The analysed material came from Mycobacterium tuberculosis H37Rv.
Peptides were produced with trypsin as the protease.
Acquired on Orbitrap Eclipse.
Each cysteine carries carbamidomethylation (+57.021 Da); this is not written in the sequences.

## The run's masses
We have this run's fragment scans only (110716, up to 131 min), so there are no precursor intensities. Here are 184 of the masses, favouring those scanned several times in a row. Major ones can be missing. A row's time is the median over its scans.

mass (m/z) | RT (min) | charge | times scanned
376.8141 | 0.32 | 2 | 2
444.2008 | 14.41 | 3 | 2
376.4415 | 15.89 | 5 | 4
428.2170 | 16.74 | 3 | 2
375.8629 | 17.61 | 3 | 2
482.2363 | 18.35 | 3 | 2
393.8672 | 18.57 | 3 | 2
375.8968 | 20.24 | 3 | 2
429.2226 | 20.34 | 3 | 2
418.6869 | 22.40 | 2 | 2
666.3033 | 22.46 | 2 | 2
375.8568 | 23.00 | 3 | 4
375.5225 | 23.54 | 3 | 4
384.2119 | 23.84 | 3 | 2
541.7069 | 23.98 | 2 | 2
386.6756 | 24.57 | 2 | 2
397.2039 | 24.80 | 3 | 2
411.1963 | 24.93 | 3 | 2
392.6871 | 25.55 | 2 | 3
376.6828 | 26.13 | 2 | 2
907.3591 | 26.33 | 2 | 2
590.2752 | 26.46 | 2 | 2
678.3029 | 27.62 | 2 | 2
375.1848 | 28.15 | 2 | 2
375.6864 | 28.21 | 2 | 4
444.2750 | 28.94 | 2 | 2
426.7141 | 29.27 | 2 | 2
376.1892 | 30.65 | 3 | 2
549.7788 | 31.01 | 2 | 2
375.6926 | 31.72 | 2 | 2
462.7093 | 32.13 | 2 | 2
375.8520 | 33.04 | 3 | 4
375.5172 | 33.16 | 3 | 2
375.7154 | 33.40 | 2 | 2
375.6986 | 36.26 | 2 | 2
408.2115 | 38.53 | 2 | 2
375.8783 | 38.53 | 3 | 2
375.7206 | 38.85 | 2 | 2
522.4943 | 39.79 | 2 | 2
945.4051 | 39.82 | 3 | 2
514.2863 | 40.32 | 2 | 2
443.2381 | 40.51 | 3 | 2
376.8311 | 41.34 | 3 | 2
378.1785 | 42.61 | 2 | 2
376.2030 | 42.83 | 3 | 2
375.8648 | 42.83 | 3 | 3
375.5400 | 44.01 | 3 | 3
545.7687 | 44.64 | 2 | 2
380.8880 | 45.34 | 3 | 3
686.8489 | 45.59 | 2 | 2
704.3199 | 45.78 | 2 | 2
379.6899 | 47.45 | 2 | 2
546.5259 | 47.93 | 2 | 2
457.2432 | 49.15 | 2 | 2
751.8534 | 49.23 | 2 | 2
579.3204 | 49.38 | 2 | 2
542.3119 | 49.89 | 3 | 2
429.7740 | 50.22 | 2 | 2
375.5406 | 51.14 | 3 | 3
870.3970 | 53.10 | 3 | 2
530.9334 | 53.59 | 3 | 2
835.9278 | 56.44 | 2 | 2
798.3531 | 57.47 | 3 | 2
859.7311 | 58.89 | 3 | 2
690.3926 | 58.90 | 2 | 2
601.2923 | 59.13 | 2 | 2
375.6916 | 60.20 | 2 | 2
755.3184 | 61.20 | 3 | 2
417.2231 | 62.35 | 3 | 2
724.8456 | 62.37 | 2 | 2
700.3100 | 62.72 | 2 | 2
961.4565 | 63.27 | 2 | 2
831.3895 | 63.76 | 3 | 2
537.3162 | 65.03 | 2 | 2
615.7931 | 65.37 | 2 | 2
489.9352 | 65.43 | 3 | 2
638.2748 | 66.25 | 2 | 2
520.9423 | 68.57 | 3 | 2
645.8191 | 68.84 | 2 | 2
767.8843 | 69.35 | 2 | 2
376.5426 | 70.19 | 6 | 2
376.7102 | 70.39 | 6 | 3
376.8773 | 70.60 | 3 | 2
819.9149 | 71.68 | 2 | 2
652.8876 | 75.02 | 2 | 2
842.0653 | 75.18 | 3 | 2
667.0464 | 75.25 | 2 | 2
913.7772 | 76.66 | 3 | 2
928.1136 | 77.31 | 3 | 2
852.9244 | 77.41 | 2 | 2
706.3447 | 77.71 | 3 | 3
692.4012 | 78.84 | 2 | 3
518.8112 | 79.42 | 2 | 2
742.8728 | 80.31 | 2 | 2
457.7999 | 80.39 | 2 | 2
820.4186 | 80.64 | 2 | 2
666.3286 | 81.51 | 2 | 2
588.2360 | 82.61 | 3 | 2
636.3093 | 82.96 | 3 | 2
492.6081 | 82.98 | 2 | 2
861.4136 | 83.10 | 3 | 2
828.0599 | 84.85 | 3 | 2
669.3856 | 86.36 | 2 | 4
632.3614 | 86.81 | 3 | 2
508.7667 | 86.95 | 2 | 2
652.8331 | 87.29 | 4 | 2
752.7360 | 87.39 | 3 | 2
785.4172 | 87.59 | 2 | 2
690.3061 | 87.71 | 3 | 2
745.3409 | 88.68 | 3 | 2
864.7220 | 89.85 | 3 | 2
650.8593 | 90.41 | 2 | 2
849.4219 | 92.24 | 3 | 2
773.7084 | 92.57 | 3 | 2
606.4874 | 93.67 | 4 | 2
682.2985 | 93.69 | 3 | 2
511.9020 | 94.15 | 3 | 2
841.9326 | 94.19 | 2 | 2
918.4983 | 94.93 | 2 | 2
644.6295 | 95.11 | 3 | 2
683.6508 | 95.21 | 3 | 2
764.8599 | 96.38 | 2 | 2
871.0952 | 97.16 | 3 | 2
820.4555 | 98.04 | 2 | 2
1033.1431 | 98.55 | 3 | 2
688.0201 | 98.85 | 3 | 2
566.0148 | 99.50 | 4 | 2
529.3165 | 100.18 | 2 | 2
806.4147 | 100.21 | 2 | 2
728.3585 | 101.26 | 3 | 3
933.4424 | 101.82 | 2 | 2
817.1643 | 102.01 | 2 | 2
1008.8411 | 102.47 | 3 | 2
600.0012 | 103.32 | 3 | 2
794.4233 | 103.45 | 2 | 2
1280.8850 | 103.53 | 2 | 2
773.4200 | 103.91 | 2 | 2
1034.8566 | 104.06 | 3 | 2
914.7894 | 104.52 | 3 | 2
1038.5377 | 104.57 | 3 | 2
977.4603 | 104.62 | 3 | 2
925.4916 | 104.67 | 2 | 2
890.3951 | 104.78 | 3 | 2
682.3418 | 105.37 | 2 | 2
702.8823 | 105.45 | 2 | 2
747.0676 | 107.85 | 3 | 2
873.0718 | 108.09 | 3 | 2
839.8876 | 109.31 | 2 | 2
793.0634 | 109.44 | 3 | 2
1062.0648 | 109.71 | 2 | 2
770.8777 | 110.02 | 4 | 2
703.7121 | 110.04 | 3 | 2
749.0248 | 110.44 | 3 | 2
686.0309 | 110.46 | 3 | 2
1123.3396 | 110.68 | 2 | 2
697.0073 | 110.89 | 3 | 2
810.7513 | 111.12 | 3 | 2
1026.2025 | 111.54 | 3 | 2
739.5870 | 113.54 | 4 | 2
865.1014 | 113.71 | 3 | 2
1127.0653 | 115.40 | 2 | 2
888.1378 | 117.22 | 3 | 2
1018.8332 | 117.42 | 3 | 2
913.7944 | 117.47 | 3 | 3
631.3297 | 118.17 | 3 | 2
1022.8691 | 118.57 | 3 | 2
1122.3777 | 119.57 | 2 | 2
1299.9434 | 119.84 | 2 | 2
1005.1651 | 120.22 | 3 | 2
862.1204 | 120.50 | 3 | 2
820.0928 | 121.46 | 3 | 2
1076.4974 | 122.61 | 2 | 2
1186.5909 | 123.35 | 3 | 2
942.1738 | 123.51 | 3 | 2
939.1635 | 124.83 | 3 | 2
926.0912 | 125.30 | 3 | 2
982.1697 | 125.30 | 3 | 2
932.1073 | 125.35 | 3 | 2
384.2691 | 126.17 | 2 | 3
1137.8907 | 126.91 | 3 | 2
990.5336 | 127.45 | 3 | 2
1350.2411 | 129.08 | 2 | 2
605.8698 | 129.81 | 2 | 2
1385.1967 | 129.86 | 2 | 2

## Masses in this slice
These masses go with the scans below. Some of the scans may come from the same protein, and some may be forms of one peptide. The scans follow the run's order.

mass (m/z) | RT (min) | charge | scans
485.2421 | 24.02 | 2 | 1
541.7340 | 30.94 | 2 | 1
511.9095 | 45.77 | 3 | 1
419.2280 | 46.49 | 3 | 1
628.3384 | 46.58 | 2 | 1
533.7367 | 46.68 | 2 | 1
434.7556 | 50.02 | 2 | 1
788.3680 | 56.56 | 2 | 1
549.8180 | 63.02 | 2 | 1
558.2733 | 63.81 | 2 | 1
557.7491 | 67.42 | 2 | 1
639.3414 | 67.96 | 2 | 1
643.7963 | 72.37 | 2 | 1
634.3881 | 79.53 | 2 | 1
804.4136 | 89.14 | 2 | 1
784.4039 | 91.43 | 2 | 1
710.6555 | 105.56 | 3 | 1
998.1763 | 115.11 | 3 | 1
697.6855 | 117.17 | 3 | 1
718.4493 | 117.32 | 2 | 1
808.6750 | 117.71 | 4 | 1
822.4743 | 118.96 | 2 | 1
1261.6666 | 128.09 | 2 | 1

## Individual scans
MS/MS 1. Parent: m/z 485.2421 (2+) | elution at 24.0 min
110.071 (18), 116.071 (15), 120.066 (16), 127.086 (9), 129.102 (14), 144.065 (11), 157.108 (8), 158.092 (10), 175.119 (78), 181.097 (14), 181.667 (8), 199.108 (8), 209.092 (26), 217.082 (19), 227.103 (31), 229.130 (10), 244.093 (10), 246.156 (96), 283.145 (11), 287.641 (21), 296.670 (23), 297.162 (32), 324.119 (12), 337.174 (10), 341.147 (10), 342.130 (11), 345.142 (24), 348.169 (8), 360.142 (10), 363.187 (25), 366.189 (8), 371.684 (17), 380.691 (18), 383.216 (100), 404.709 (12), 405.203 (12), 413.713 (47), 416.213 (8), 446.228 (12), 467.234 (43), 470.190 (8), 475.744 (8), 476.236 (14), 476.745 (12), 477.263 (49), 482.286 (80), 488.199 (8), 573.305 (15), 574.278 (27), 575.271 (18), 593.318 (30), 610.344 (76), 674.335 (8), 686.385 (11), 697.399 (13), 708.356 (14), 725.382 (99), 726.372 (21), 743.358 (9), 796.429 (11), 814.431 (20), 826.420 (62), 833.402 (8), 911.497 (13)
Assigned peaks: immonium H at 110.071 | a1 at 116.071 | b1 at 144.065 | y1-H2O at 157.108 | y1-NH3 at 158.092 | y1 at 175.119 | internal TD at 217.082 | b2-H2O at 227.103 | y2-NH3 at 229.130 | internal DQ at 244.093 | y2 at 246.156 | y5-NH3^2+ at 297.162 | b3-H2O at 342.130 | internal TDQ at 345.142 | b3 at 360.142 | y6^2+ at 363.187 | y3-NH3 at 366.189 | y3 at 383.216 | y7-H2O^2+ at 404.709 | y7-NH3^2+ at 405.203 | y7^2+ at 413.713 | b4-H2O at 470.190 | precursor-H2O^2+ at 476.236 | y4 at 482.286 | b4 at 488.199 | y5-NH3 at 593.318 | y5 at 610.344 | y7 at 826.420
Sequence: (+42.01)-TTDQVHAR
Estimated confidence: 99%
Protein: Conserved protein (Rv1322A, L7N6B1)

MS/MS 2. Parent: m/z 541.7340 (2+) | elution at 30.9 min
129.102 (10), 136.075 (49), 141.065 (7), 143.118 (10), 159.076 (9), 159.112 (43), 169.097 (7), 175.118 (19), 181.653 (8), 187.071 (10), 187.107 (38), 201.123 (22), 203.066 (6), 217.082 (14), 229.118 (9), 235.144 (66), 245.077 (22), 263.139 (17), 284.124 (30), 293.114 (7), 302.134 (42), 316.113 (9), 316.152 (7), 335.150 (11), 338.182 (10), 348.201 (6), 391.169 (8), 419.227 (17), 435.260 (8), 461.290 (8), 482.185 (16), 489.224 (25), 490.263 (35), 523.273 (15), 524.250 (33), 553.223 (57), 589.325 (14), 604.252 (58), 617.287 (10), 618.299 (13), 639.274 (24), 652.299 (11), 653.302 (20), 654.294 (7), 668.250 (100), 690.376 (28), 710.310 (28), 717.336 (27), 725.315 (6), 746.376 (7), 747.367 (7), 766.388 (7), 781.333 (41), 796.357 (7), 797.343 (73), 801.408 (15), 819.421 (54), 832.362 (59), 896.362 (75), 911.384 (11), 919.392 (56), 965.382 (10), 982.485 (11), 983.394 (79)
Assigned peaks: a2 at 159.112 | b2-H2O at 169.097 | y1 at 175.118 | b2 at 187.107 | b3-H2O at 284.124 | b3 at 302.134 | internal SDL at 316.152 | y2 at 335.150 | y6^2+ at 391.169 | y3 at 482.185 | y4-CH4SO at 489.224 | y4 at 553.223 | y5-CH4SO at 604.252 | y5 at 668.250 | y6-CH4SO at 717.336 | y6 at 781.333 | y7-CH4SO at 832.362 | y7 at 896.362 | y8-CH4SO at 919.392 | y8-H2O at 965.382 | y8 at 983.394
Sequence: VSDLDAM(+15.99)CR
Estimated confidence: 99%
Protein: Conserved protein (Rv1322A, L7N6B1)
Probable co-eluting peptide: VYETVAGSGAK, charge 2, m/z 541.28; its peaks: b2 at 263.139 | y5 at 419.227 | y6 at 490.263 | y8 at 690.376 | y9 at 819.421 | y10 at 982.485

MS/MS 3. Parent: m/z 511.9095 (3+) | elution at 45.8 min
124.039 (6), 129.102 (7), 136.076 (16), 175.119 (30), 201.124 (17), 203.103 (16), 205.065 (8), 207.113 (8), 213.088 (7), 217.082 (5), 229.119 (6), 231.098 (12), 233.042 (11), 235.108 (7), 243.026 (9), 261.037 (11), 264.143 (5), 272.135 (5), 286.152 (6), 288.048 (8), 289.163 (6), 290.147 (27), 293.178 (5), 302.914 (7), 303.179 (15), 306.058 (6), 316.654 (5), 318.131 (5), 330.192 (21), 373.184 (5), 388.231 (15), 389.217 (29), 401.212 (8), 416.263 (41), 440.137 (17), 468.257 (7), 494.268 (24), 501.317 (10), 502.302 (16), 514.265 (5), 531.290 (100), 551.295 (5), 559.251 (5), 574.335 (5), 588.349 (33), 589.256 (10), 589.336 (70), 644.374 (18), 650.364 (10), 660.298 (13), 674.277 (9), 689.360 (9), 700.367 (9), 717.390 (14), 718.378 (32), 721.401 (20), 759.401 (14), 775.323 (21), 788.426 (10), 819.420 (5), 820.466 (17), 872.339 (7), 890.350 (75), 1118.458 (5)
Assigned peaks: y1 at 175.119 | b2 at 217.082 | y2-NH3 at 286.152 | y2 at 303.179 | b3 at 373.184 | y3 at 416.263 | y4-NH3 at 514.265 | y4 at 531.290 | b5 at 589.256 | y5 at 644.374 | b6 at 660.298 | y6 at 759.401 | b7 at 775.323 | b8-H2O at 872.339 | b8 at 890.350 | b10 at 1118.458
Sequence: TDRTDADDLDLQR
Estimated confidence: 99%
Protein: SecB-like chaperone Rv1957 (secBL, P95257)
Probable co-eluting peptide: GM(+15.99)VAVNYVR, charge 2, m/z 512.77; its peaks: b2 at 205.065 | y4 at 551.295 | y5 at 650.364 | y6 at 721.401 | y7 at 820.466

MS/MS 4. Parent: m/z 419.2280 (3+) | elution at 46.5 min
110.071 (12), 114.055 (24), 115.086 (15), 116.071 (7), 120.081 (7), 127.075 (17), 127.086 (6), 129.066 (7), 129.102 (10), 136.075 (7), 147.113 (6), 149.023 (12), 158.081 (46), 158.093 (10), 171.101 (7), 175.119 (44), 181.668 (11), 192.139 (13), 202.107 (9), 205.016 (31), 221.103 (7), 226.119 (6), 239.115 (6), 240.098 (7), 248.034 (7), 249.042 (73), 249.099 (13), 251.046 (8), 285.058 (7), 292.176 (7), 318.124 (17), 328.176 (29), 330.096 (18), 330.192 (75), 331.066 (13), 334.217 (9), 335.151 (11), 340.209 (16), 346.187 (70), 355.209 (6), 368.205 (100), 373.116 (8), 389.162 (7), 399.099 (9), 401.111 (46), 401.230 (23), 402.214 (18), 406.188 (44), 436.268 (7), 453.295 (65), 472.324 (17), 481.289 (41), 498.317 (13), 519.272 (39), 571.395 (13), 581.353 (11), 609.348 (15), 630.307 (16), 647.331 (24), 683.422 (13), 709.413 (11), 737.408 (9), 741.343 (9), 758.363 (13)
Assigned peaks: y1-NH3 at 158.093 | y1 at 175.119 | y2-NH3 at 318.124 | y2 at 335.151 | a4 at 340.209 | b4 at 368.205 | y3-NH3 at 389.162 | y3 at 406.188 | a5 at 453.295 | b5 at 481.289 | y4 at 519.272 | a6 at 581.353 | b6 at 609.348 | y5-NH3 at 630.307 | y5 at 647.331 | a7 at 709.413 | b7 at 737.408 | y6-NH3 at 758.363
Sequence: RGPGIQQLACR
Estimated confidence: 99%
Protein: Conserved protein (Rv1322A, L7N6B1)

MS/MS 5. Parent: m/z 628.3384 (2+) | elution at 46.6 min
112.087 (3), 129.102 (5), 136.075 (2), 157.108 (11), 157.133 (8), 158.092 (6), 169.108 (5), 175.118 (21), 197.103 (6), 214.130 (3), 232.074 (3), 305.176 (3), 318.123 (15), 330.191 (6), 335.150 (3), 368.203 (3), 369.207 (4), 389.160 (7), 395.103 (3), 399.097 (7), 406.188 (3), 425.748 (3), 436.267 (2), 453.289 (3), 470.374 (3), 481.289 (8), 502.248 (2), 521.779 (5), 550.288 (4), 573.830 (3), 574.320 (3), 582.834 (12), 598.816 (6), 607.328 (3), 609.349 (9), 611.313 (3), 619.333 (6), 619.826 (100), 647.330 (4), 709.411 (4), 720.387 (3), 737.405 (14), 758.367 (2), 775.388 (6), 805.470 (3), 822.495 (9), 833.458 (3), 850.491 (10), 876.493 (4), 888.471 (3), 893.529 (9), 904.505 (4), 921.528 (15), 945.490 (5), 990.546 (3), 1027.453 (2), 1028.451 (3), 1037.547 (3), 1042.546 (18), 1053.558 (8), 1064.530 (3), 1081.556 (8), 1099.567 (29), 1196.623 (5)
The same neutral mass as scan 4, in a different charge state and at about the same time. Recurring here: that scan's b4, b5, b6, b7, y1, y2, y3 and y5.
Assigned peaks: immonium R-NH3 at 112.087 | y1-H2O at 157.108 | y1-NH3 at 158.092 | y1 at 175.118 | b2-NH3 at 197.103 | b2 at 214.130 | internal AC at 232.074 | b6^2+ at 305.176 | y2-NH3 at 318.123 | y2 at 335.150 | b4 at 368.203 | b7^2+ at 369.207 | y3-NH3 at 389.160 | y3 at 406.188 | b8^2+ at 425.748 | b5 at 481.289 | y4-NH3 at 502.248 | y9^2+ at 521.779 | y10^2+ at 550.288 | b6 at 609.349 | precursor-H2O^2+ at 619.333 | precursor-NH3^2+ at 619.826 | y5 at 647.330 | a7 at 709.411 | b7-NH3 at 720.387 | b7 at 737.405 | y6-NH3 at 758.367 | y6 at 775.388 | a8 at 822.495 | b8-NH3 at 833.458 | b8 at 850.491 | y7 at 888.471 | a9 at 893.529 | b9-NH3 at 904.505 | b9 at 921.528 | y8 at 945.490 | y9 at 1042.546 | a10 at 1053.558 | b10-NH3 at 1064.530 | b10 at 1081.556 | y10 at 1099.567
Sequence: RGPGIQQLACR
Estimated confidence: 99%
Protein: Conserved protein (Rv1322A, L7N6B1)

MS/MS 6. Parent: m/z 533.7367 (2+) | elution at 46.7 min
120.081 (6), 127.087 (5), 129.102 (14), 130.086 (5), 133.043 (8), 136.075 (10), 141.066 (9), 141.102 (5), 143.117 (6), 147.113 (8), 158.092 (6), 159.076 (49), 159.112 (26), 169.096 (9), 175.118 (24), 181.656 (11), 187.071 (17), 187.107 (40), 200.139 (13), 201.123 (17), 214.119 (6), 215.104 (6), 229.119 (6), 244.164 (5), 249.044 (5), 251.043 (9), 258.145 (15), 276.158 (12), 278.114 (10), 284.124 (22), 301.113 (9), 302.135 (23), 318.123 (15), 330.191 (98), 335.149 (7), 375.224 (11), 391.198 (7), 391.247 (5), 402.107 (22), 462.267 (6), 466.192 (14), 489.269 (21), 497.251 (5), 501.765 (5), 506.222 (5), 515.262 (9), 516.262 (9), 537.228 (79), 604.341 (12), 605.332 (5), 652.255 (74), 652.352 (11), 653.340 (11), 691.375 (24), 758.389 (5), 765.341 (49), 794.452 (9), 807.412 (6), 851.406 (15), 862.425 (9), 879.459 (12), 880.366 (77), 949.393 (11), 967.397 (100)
Against scan 2, the neutral mass is about 15.99 Da lighter. The peaks in common include scan 2's b2, b3, y1 and y2. Shifted by that mass: that scan's y3 to 466.192, y4 to 537.228, y5 to 652.255, y6 to 765.341, y7 to 880.366.
Assigned peaks: immonium C(cam) at 133.043 | y1-NH3 at 158.092 | a2 at 159.112 | b2-H2O at 169.096 | y1 at 175.118 | b2 at 187.107 | internal DL-CO at 201.123 | internal DL at 229.119 | b3-H2O at 284.124 | b3 at 302.135 | y2-NH3 at 318.123 | y2 at 335.149 | y3 at 466.192 | y4 at 537.228 | y5 at 652.255 | y6 at 765.341 | y7 at 880.366 | y8-H2O at 949.393 | y8 at 967.397
Sequence: VSDLDAMCR
Estimated confidence: 99%
Protein: Conserved protein (Rv1322A, L7N6B1)
Probable co-eluting peptide: DANLYNVEK, charge 2, m/z 533.26; its peaks: y1 at 147.113 | b2 at 187.071 | y2 at 276.158 | b3 at 301.113 | y3 at 375.224 | y4 at 489.269 | y7 at 879.459

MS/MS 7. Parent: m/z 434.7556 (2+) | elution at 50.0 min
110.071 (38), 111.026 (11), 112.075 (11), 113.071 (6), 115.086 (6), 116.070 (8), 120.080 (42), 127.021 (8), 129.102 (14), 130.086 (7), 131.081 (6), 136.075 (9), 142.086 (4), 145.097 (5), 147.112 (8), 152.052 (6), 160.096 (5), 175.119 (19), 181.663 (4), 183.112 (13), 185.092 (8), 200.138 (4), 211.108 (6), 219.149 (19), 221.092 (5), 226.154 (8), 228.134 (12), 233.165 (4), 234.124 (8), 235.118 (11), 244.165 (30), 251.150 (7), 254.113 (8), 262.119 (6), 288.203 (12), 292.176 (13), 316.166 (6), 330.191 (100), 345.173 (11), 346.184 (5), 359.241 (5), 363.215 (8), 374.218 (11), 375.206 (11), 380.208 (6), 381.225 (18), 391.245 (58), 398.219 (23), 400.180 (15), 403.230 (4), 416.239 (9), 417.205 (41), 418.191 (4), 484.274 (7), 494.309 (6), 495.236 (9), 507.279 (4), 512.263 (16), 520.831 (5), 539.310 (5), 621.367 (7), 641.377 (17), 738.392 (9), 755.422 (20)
Assigned peaks: immonium H at 110.071 | immonium F at 120.080 | y1-H2O at 129.102 | y1-NH3 at 130.086 | y1 at 147.112 | a2 at 200.138 | b2-NH3 at 211.108 | y2-H2O at 226.154 | b2 at 228.134 | y2 at 244.165 | y3-H2O at 363.215 | b3 at 375.206 | y3 at 381.225 | internal FIH at 398.219 | y4 at 494.309 | internal NFIH at 512.263 | y5 at 641.377 | y6-NH3 at 738.392 | y6 at 755.422
Sequence: INFIHPK
Estimated confidence: 99%
Protein: Conserved protein (Rv1322A, L7N6B1)

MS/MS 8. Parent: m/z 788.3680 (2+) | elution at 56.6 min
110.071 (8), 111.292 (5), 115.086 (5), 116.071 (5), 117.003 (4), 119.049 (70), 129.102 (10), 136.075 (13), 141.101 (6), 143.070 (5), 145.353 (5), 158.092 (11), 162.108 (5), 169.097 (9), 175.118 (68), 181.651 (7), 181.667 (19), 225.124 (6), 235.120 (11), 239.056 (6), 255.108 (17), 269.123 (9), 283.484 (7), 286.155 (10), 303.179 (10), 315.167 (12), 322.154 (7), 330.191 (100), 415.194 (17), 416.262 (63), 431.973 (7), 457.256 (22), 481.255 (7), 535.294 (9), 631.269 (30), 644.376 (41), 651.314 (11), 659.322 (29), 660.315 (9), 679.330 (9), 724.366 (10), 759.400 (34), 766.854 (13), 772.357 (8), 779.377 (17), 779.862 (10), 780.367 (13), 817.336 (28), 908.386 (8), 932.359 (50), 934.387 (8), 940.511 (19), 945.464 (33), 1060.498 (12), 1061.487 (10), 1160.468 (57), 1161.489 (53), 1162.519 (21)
Against scan 3, this peptide measures about 42.01 Da heavier. Recurring here: scan 3's y1, y2, y3, y5 and y6. Moved by the same mass: scan 3's b3 to 415.194, b5 to 631.269, b7 to 817.336, b8 to 932.359, b10 to 1160.468.
Assigned peaks: a1 at 116.071 | y1-NH3 at 158.092 | y1 at 175.118 | y2-NH3 at 286.155 | y2 at 303.179 | b3 at 415.194 | y3 at 416.262 | b5 at 631.269 | y5 at 644.376 | y11^2+ at 659.322 | y6 at 759.400 | precursor-NH3^2+ at 779.862 | precursor-NH3^2+ M+1 at 780.367 | b7 at 817.336 | b8 at 932.359 | y8 at 945.464 | y9 at 1060.498 | b10 at 1160.468
Sequence: (+42.01)-TDRTDADDLDLQR
Estimated confidence: 99%
Protein: SecB-like chaperone Rv1957 (secBL, P95257)

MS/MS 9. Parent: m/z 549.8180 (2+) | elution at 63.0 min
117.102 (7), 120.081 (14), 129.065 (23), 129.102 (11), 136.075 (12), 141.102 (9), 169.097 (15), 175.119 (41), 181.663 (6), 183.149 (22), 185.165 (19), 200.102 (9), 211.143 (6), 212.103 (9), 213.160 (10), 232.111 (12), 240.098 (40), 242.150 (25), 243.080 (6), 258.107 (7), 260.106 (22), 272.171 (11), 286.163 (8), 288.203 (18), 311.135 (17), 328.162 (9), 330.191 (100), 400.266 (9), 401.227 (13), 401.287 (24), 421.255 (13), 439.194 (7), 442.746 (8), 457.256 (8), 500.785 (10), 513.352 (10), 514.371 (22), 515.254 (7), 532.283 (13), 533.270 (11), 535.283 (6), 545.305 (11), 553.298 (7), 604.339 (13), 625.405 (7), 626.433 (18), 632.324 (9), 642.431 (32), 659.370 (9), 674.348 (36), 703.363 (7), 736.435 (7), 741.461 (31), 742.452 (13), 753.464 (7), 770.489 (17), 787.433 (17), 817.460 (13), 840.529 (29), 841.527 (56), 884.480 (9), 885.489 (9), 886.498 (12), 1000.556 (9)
Assigned peaks: y1 at 175.119 | b2-H2O at 240.098 | b2 at 258.107 | y2 at 288.203 | b3-H2O at 311.135 | internal QAQ at 328.162 | y3 at 401.287 | b4-H2O at 439.194 | y4 at 514.371 | y5-NH3 at 625.405 | y5 at 642.431 | y6-NH3 at 753.464 | y6 at 770.489 | y7 at 841.527
Sequence: EQAQQLLLR
Estimated confidence: 99%
Protein: Probable GTPase Rv1496 (Rv1496, P9WPZ1)

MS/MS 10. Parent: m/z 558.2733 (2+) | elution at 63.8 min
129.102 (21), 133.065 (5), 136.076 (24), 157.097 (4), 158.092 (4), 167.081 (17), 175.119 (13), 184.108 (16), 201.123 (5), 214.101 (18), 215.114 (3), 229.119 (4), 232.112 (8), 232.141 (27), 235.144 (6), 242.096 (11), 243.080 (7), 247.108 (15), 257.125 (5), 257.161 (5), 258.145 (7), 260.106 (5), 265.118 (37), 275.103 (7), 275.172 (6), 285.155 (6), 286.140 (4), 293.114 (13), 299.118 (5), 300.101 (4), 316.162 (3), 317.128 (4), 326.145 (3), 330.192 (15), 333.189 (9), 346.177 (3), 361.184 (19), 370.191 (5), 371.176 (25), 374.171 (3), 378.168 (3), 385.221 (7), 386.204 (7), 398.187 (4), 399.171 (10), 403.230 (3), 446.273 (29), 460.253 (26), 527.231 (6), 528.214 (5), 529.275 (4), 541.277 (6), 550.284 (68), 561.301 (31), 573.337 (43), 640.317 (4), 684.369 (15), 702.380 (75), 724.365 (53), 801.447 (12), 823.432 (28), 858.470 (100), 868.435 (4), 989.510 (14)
Assigned peaks: immonium Y at 136.076 | y1-NH3 at 158.092 | y1 at 175.119 | y2-NH3 at 215.114 | y2 at 232.141 | a2 at 265.118 | b2-H2O at 275.103 | b2 at 293.114 | y3-NH3 at 316.162 | y3 at 333.189 | b3-H2O at 374.171 | internal VYD at 378.168 | y4 at 446.273 | y5 at 561.301 | y6 at 724.365 | y7 at 823.432
Sequence: EYVYDLTGR
Estimated confidence: 99%
Protein: SecB-like chaperone Rv1957 (secBL, P95257)

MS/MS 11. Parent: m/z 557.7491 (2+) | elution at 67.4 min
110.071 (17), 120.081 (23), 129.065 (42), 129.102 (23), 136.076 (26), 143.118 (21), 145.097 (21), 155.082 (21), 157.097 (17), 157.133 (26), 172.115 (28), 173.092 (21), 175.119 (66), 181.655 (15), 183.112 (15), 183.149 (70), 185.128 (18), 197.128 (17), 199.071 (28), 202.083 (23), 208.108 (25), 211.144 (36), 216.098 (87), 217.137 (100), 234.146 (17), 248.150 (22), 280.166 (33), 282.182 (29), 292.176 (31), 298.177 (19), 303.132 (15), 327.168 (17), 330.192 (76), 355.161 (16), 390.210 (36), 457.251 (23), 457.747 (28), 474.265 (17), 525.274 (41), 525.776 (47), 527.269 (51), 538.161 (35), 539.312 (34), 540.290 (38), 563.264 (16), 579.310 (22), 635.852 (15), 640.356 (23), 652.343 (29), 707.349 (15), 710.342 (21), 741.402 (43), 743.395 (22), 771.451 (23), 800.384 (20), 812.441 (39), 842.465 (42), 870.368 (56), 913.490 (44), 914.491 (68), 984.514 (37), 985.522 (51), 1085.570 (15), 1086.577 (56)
Assigned peaks: immonium F at 120.081 | y1-H2O at 129.102 | a2 at 217.137 | y2 at 234.146 | y5 at 563.264 | y6 at 710.342 | y7 at 870.368
Sequence: MICFDDVSK
Estimated confidence: 90%
Protein: ABC-type quaternary amine transporter (proV, O69724)

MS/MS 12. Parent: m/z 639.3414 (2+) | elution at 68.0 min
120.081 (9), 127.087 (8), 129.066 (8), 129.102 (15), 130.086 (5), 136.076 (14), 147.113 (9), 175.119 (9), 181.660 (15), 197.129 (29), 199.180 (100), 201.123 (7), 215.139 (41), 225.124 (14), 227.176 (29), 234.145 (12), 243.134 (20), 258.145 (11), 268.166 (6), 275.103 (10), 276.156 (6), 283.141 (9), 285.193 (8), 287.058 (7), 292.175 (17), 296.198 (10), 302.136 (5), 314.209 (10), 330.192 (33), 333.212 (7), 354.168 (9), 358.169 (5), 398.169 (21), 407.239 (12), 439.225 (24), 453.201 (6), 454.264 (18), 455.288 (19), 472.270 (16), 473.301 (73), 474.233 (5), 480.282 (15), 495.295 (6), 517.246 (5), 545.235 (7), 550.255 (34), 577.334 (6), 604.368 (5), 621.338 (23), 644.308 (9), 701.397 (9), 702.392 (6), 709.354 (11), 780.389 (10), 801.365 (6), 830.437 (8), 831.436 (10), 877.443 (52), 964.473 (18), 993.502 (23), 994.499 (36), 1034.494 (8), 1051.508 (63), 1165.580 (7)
Assigned peaks: immonium F at 120.081 | y1-H2O at 129.102 | y1-NH3 at 130.086 | y1 at 147.113 | a2 at 199.180 | b2 at 227.176 | y2 at 234.145 | internal PAN at 283.141 | b3-H2O at 296.198 | b3 at 314.209 | y3 at 333.212 | internal PAND at 398.169 | y8^2+ at 439.225 | y4 at 480.282 | internal PANDF at 545.235 | internal PANDFV at 644.308 | y6 at 709.354 | y7 at 780.389 | y8 at 877.443 | y9 at 964.473 | y10 at 1051.508
Sequence: LLSSPANDFVSK
Estimated confidence: 99%
Protein: ABC-type quaternary amine transporter (proV, O69724)

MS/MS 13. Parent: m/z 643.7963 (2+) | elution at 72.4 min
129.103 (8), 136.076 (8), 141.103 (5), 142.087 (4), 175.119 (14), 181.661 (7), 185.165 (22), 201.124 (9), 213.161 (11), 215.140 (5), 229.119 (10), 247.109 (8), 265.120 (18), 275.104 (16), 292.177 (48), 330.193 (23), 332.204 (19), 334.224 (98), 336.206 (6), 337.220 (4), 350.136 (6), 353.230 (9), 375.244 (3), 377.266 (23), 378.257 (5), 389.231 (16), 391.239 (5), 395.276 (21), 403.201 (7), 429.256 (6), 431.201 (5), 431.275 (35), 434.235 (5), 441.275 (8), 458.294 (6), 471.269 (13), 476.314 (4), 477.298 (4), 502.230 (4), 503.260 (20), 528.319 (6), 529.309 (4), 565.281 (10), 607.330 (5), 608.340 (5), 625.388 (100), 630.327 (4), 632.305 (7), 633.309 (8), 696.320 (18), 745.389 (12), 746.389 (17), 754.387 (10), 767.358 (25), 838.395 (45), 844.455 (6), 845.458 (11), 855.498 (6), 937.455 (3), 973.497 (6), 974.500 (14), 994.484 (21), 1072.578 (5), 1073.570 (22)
Assigned peaks: immonium Y at 136.076 | y1 at 175.119 | a2 at 265.120 | b2-H2O at 275.104 | b3 at 350.136 | y4 at 434.235 | b5-H2O at 502.230 | y5 at 565.281 | y6 at 696.320 | y7 at 767.358 | y8 at 838.395 | y9 at 937.455 | y10 at 994.484
Sequence: EYGVAAMMTSAR
Estimated confidence: 99%
Protein: Acyl-CoA dehydrogenase FadE12 (fadE12, P9WQG3)

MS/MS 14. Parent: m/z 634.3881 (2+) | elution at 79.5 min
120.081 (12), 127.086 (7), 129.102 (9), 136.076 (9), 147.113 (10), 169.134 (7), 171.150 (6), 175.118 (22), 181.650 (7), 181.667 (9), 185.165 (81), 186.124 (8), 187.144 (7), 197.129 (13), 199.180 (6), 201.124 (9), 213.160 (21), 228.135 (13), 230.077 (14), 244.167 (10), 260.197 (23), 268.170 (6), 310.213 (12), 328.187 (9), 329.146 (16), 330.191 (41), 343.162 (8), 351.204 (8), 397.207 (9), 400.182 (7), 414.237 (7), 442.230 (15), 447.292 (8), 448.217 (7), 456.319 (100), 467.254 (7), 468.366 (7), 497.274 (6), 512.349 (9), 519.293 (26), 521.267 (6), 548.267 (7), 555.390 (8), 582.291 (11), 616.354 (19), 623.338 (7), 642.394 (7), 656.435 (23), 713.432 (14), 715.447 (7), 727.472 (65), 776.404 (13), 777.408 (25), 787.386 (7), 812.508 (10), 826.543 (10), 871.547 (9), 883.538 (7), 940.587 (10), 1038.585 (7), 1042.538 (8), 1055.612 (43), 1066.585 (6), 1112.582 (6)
Assigned peaks: y1-H2O at 129.102 | y1 at 147.113 | internal VP-CO at 169.134 | a2 at 185.165 | internal VP at 197.129 | internal TV at 201.124 | b2 at 213.160 | internal DN at 230.077 | y2 at 260.197 | internal PVL at 310.213 | b3 at 328.187 | internal DNV at 329.146 | internal IDN at 343.162 | internal DNVA at 400.182 | a4 at 414.237 | b4 at 442.230 | y4 at 456.319 | y5 at 555.390 | y6 at 656.435 | y7 at 727.472 | y8 at 826.543 | y9 at 940.587 | y10-NH3 at 1038.585 | y10 at 1055.612
Sequence: VIDNVATVPVLK
Estimated confidence: 99%
Protein: ABC-type quaternary amine transporter (proV, O69724)

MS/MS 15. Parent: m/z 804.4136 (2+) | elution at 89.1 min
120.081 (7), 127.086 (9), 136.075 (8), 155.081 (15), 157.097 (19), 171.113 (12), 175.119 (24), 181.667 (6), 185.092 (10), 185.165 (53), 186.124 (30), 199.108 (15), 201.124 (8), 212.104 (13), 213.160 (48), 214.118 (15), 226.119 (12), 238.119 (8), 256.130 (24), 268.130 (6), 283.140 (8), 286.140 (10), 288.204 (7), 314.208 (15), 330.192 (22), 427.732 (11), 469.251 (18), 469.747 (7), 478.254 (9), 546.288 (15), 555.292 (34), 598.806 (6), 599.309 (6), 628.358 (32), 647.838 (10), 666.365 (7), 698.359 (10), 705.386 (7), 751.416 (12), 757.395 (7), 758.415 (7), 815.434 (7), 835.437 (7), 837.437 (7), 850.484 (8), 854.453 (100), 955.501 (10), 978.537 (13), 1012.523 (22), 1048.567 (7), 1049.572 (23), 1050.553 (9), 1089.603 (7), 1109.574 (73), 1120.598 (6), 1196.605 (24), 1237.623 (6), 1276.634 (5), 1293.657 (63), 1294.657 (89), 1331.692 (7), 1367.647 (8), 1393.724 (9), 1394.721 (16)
Assigned peaks: immonium F at 120.081 | immonium Y at 136.075 | y1 at 175.119 | y12^2+ at 666.365 | y6 at 751.416 | y7 at 850.484 | y8 at 978.537 | y9 at 1049.572 | y10 at 1120.598 | y12 at 1331.692
Sequence: FEPNAAQVYTQLAR
Estimated confidence: 90%
Protein: CinA-like protein (cinA, P9WPE3)
Probable co-eluting peptide: IVTPSPGTPEGPWLR, charge 2, m/z 803.93; its peaks: b2 at 213.160 | y2 at 288.204 | b3 at 314.208 | y5 at 628.358 | y6 at 757.395 | y7 at 854.453 | y8 at 955.501 | y9 at 1012.523 | y10 at 1109.574 | y11 at 1196.605 | y12 at 1293.657

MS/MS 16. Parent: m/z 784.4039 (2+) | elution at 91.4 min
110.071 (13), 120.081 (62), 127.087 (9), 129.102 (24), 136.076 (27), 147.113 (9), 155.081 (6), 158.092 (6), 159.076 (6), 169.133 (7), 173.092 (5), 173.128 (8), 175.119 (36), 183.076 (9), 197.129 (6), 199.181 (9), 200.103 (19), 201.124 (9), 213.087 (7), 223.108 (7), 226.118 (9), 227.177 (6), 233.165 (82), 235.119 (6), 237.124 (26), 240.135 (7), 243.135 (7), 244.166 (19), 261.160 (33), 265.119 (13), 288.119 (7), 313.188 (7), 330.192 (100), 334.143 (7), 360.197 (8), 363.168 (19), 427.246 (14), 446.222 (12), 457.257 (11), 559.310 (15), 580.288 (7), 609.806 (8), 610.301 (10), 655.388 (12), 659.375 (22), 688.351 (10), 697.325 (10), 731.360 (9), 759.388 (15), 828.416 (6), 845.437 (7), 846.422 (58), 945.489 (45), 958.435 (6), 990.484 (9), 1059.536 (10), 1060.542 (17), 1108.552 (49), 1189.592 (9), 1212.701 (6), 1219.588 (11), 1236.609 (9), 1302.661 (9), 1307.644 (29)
Assigned peaks: immonium F at 120.081 | y1-H2O at 129.102 | immonium Y at 136.076 | y1 at 147.113 | internal SA at 159.076 | internal AQ at 200.103 | a2 at 233.165 | internal EI at 243.135 | y2 at 244.166 | b2 at 261.160 | internal SAE at 288.119 | y3-H2O at 313.188 | internal AQY at 363.168 | y4 at 446.222 | y5 at 559.310 | y11-H2O^2+ at 609.806 | y11-NH3^2+ at 610.301 | y6 at 688.351 | y7 at 759.388 | y8-H2O at 828.416 | y8 at 846.422 | y9 at 945.489 | y10 at 1108.552 | b11-H2O at 1219.588 | y11 at 1236.609 | y12 at 1307.644
Sequence: FIAQYVSAEIDSPK
Estimated confidence: 99%
Protein: Uncharacterized protein (ERS027661_03088, A0A655ACG8)

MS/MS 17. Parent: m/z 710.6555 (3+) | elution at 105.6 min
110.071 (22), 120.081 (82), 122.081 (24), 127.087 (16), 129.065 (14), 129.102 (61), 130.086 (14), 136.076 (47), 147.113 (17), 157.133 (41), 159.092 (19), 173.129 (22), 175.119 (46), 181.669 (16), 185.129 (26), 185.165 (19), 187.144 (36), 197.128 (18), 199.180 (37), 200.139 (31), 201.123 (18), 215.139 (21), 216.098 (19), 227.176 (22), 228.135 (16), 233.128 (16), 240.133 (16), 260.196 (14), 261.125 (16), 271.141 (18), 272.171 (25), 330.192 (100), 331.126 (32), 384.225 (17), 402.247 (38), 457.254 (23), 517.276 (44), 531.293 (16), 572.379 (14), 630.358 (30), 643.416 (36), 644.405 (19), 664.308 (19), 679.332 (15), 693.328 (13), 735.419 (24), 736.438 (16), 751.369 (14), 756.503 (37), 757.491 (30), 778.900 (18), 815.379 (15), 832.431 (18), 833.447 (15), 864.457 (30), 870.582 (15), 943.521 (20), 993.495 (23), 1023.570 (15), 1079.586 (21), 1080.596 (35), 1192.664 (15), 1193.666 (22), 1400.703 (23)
Assigned peaks: no assignments
Sequence: unidentified

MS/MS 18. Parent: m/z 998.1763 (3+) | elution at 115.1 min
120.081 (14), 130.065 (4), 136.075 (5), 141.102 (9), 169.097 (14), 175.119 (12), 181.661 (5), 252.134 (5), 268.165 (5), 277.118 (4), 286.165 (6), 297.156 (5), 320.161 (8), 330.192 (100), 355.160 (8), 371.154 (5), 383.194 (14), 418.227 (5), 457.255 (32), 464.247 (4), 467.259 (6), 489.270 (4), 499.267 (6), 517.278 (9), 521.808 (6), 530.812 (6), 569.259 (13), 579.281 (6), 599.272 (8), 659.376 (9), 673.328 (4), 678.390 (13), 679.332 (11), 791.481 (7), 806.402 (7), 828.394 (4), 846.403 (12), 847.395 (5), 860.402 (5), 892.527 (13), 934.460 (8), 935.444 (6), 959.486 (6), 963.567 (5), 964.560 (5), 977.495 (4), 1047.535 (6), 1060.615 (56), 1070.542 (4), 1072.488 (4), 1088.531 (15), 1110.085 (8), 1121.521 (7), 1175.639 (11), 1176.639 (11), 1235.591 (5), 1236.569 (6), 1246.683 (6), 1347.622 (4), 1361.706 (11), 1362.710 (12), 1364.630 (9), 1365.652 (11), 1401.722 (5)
Assigned peaks: immonium F at 120.081 | immonium Y at 136.075 | a2 at 141.102 | b2 at 169.097 | y1 at 175.119 | internal PAV at 268.165 | b3 at 297.156 | internal ADPA at 355.160 | internal PAVD at 383.194 | b5 at 467.259 | y10-H2O^2+ at 521.808 | y10^2+ at 530.812 | internal PAVDAD at 569.259 | y6 at 678.390 | y7 at 791.481 | b8-H2O at 828.394 | b8 at 846.403 | y8 at 892.527 | b9 at 959.486 | y9 at 963.567 | y10 at 1060.615 | b10 at 1088.531 | y11 at 1175.639 | y11 M+1 at 1176.639 | b11 at 1235.591 | y12 at 1246.683 | b12-NH3 at 1347.622 | y13 at 1361.706 | y13 M+1 at 1362.710 | b12 at 1364.630
Sequence: PAQGLTYDLEFEPAVDADPATISAFVVR
Estimated confidence: 90%
Protein: SecB-like chaperone Rv1957 (secBL, P95257)

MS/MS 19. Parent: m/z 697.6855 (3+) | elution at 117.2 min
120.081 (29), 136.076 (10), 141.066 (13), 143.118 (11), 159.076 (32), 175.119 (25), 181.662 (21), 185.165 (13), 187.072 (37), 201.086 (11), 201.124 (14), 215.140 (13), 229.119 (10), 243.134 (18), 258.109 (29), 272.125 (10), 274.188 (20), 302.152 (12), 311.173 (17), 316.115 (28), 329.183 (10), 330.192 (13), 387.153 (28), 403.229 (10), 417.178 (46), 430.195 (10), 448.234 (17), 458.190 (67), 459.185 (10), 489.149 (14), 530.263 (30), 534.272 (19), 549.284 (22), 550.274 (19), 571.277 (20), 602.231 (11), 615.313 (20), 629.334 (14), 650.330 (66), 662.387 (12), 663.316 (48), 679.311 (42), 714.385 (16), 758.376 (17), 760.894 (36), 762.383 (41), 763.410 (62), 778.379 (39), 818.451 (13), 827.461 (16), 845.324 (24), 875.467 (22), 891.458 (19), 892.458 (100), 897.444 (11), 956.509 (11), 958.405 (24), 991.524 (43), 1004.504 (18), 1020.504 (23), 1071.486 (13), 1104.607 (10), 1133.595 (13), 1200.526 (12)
Assigned peaks: immonium F at 120.081 | a2 at 159.076 | y1 at 175.119 | b2 at 187.072 | internal AE at 201.086 | internal DL-CO at 201.124 | internal IT at 215.140 | internal DL at 229.119 | internal EI at 243.134 | internal AEA at 272.125 | internal PGF at 302.152 | b3 at 316.115 | b4 at 387.153 | internal PGFD at 417.178 | a5 at 430.195 | y3 at 448.234 | b5 at 458.190 | internal PGFDL at 530.263 | y4 at 549.284 | b6 at 571.277 | internal PGFDLV at 629.334 | y5 at 650.330 | y13^2+ at 760.894 | y6 at 763.410 | y7 at 892.458 | y8 at 991.524 | y9 at 1104.607
Sequence: DAEAAIPGFDLVEITTCLR
Estimated confidence: 99%
Protein: CinA-like protein (cinA, P9WPE3)
Probable co-eluting peptide: ADAVDDEELLELVEM(+15.99)EVR, charge 3, m/z 697.67; its peaks: b3 at 258.109 | y2 at 274.188 | y3 at 403.229 | y5 at 679.311 | y6 at 778.379 | y7 at 891.458 | b9 at 958.405 | y8 at 1020.504 | b10 at 1071.486 | y9 at 1133.595 | b11 at 1200.526

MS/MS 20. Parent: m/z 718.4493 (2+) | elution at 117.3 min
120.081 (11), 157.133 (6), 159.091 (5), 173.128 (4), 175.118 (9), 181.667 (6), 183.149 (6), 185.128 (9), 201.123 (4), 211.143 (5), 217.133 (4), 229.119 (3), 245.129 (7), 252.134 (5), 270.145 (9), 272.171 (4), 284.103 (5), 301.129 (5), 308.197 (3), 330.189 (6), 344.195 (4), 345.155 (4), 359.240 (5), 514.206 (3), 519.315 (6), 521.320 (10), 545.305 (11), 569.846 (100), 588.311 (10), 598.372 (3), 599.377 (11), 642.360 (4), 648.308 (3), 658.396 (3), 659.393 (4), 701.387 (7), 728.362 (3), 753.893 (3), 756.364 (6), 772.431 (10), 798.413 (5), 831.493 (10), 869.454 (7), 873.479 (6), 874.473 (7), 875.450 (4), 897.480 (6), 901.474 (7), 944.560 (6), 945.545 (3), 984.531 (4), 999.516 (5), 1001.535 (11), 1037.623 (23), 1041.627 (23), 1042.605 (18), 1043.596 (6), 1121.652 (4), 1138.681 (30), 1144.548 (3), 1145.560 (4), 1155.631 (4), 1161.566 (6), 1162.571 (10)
Assigned peaks: a2 at 157.133 | y1 at 175.118 | b2 at 185.128 | internal LPP at 308.197 | y9^2+ at 521.320 | y10^2+ at 569.846 | y7 at 831.493 | y9 at 1041.627 | y10-NH3 at 1121.652 | y10 at 1138.681
Sequence: LALPPLTLEILSR
Estimated confidence: 99%
Protein: SecB-like chaperone Rv1957 (secBL, P95257)

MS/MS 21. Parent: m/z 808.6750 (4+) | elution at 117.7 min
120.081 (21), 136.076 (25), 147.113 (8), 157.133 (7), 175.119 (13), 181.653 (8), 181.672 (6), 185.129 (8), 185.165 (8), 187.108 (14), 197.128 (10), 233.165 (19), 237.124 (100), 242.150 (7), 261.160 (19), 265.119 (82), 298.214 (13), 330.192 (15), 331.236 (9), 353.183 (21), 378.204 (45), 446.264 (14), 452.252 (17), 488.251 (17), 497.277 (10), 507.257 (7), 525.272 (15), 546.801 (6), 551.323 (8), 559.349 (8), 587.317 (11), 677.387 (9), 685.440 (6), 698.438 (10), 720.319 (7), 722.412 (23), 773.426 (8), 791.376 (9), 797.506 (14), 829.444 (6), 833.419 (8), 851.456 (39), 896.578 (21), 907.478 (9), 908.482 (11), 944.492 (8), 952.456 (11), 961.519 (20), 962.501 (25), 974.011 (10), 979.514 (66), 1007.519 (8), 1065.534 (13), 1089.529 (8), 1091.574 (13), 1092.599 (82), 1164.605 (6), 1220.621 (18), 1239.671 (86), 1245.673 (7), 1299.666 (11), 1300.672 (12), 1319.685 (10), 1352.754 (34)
Assigned peaks: immonium F at 120.081 | immonium Y at 136.076 | y1 at 175.119 | y4 at 488.251 | y5 at 587.317 | b6 at 698.438 | b7 at 797.506 | y7 at 829.444 | b8 at 896.578 | y9 at 1089.529 | y11 at 1299.666 | y11 M+1 at 1300.672
Sequence: LRPALFVVPTDAPGFSYTPIEMELVSPER
Estimated confidence: 90%
Protein: Acyl-CoA dehydrogenase FadE12 (fadE12, P9WQG3)

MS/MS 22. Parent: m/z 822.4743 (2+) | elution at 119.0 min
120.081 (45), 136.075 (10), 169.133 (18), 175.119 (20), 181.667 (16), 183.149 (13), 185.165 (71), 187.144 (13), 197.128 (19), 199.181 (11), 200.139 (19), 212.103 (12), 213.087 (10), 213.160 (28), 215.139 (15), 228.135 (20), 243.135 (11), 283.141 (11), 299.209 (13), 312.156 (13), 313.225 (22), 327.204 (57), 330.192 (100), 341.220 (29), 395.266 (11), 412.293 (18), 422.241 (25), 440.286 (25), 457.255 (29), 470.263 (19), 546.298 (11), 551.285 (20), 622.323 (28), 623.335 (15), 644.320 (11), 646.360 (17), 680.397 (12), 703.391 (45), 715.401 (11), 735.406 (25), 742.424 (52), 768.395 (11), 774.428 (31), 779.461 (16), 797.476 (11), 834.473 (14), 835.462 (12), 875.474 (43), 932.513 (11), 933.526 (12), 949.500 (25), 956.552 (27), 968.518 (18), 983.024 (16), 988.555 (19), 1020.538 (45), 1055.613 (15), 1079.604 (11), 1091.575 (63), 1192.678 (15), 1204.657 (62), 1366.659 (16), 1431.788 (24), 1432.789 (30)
Assigned peaks: immonium F at 120.081 | a2 at 185.165 | b2 at 213.160 | internal IGG at 228.135 | a4 at 299.209 | b4 at 327.204 | internal IGGI at 341.220 | a5 at 412.293 | y3 at 422.241 | b5 at 440.286 | y4 at 551.285 | y5 at 622.323 | y6 at 735.406 | y7 at 834.473 | y8 at 949.500 | y9 at 1020.538 | y10 at 1091.575 | y11 at 1204.657 | y14 at 1431.788 | y14 M+1 at 1432.789
Sequence: VIGGILAADVLAEFQK
Estimated confidence: 99%
Protein: ABC-type quaternary amine transporter (proV, O69724)
Probable co-eluting peptide: LPEPLAM(+15.99)LSPDEGLLTAGWATLR, charge 3, m/z 823.10; its peaks: y1 at 175.119 | y6 at 703.391 | b7 at 768.395 | y7 at 774.428 | y8 at 875.474 | b9 at 968.518 | y9 at 988.555 | b13 at 1366.659

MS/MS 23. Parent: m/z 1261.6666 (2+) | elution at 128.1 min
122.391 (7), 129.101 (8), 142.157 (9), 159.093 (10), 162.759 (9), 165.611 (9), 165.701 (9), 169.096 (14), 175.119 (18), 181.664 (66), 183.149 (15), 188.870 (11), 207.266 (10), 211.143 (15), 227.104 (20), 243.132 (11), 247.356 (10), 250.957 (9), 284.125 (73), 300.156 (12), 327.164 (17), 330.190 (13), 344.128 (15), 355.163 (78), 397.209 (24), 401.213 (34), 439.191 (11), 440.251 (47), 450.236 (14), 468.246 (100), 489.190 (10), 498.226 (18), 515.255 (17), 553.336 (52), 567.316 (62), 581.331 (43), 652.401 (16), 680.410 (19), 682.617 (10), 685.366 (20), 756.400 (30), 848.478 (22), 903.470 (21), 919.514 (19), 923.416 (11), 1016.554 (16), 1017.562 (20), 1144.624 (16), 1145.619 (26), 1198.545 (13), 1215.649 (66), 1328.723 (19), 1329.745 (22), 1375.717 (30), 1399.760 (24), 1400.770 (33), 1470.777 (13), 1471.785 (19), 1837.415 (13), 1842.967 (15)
Assigned peaks: y1 at 175.119 | a2 at 183.149 | b2 at 211.143 | internal PAD at 284.125 | internal DAL at 300.156 | internal PADA at 355.163 | b4 at 397.209 | y3 at 401.213 | a5 at 440.251 | b5-H2O at 450.236 | b5 at 468.246 | y4-NH3 at 498.226 | y4 at 515.255 | a6 at 553.336 | internal PADALV at 567.316 | b6 at 581.331 | a7 at 652.401 | b7 at 680.410 | y6 at 685.366 | y7 at 756.400 | y8 at 903.470 | y9 at 1016.554 | y9 M+1 at 1017.562 | y10 at 1144.624 | y11 at 1215.649 | y12 at 1328.723 | y13 at 1399.760 | y13 M+1 at 1400.770 | y14 at 1470.777 | y14 M+1 at 1471.785 | y18 at 1842.967
Sequence: LPADALVGAEDAAIAQLFAGLNPER
Estimated confidence: 99%
Protein: Acyl-CoA dehydrogenase FadE12 (fadE12, P9WQG3)

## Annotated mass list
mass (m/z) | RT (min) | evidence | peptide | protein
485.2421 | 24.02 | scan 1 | (+42.01)-TTDQVHAR | Conserved protein (L7N6B1)
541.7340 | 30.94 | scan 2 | VSDLDAM(+15.99)CR | Conserved protein (L7N6B1)
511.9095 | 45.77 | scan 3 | TDRTDADDLDLQR | secBL
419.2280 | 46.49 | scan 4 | RGPGIQQLACR | Conserved protein (L7N6B1)
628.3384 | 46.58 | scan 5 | RGPGIQQLACR | Conserved protein (L7N6B1)
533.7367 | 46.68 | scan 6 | VSDLDAMCR | Conserved protein (L7N6B1)
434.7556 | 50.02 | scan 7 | INFIHPK | Conserved protein (L7N6B1)
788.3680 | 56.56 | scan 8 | (+42.01)-TDRTDADDLDLQR | secBL
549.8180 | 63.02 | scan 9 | EQAQQLLLR | Rv1496
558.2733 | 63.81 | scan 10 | EYVYDLTGR | secBL
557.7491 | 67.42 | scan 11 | MICFDDVSK | proV
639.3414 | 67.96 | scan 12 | LLSSPANDFVSK | proV
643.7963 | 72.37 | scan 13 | EYGVAAMMTSAR | fadE12
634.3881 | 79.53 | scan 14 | VIDNVATVPVLK | proV
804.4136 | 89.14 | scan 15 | FEPNAAQVYTQLAR | cinA
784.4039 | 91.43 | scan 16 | FIAQYVSAEIDSPK | Uncharacterized protein (A0A655ACG8)
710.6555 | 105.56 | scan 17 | unlabelled | -
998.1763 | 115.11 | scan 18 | PAQGLTYDLEFEPAVDADPATISAFVVR | secBL
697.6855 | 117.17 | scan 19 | DAEAAIPGFDLVEITTCLR | cinA
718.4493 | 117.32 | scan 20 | LALPPLTLEILSR | secBL
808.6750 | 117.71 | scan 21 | LRPALFVVPTDAPGFSYTPIEMELVSPER | fadE12
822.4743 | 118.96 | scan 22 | VIGGILAADVLAEFQK | proV
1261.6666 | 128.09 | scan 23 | LPADALVGAEDAAIAQLFAGLNPER | fadE12

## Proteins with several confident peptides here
- Scans 1, 2, 4, 5, 6 and 7: 4 peptides of Conserved protein (Rv1322A, L7N6B1). These scans cover residues 3-10, 90-109 and 132-138 of its 152 residues.
- Scans 3, 8, 10, 18 and 20: 4 peptides of SecB-like chaperone Rv1957 (secBL, P95257). These scans cover residues 2-14, 43-70 and 143-164 of its 181 residues.
- Scans 11, 12, 14 and 22: 4 peptides of ABC-type quaternary amine transporter (proV, O69724). These scans cover residues 1-9, 93-104, 224-235 and 348-363 of its 376 residues.
- Scans 13, 21 and 23: 3 peptides of Acyl-CoA dehydrogenase FadE12 (fadE12, P9WQG3). These scans cover residues 182-210, 221-245 and 350-361 of its 388 residues.
- Scans 15 and 19: 2 peptides of CinA-like protein (cinA, P9WPE3). These scans cover residues 214-232 and 242-255 of its 430 residues.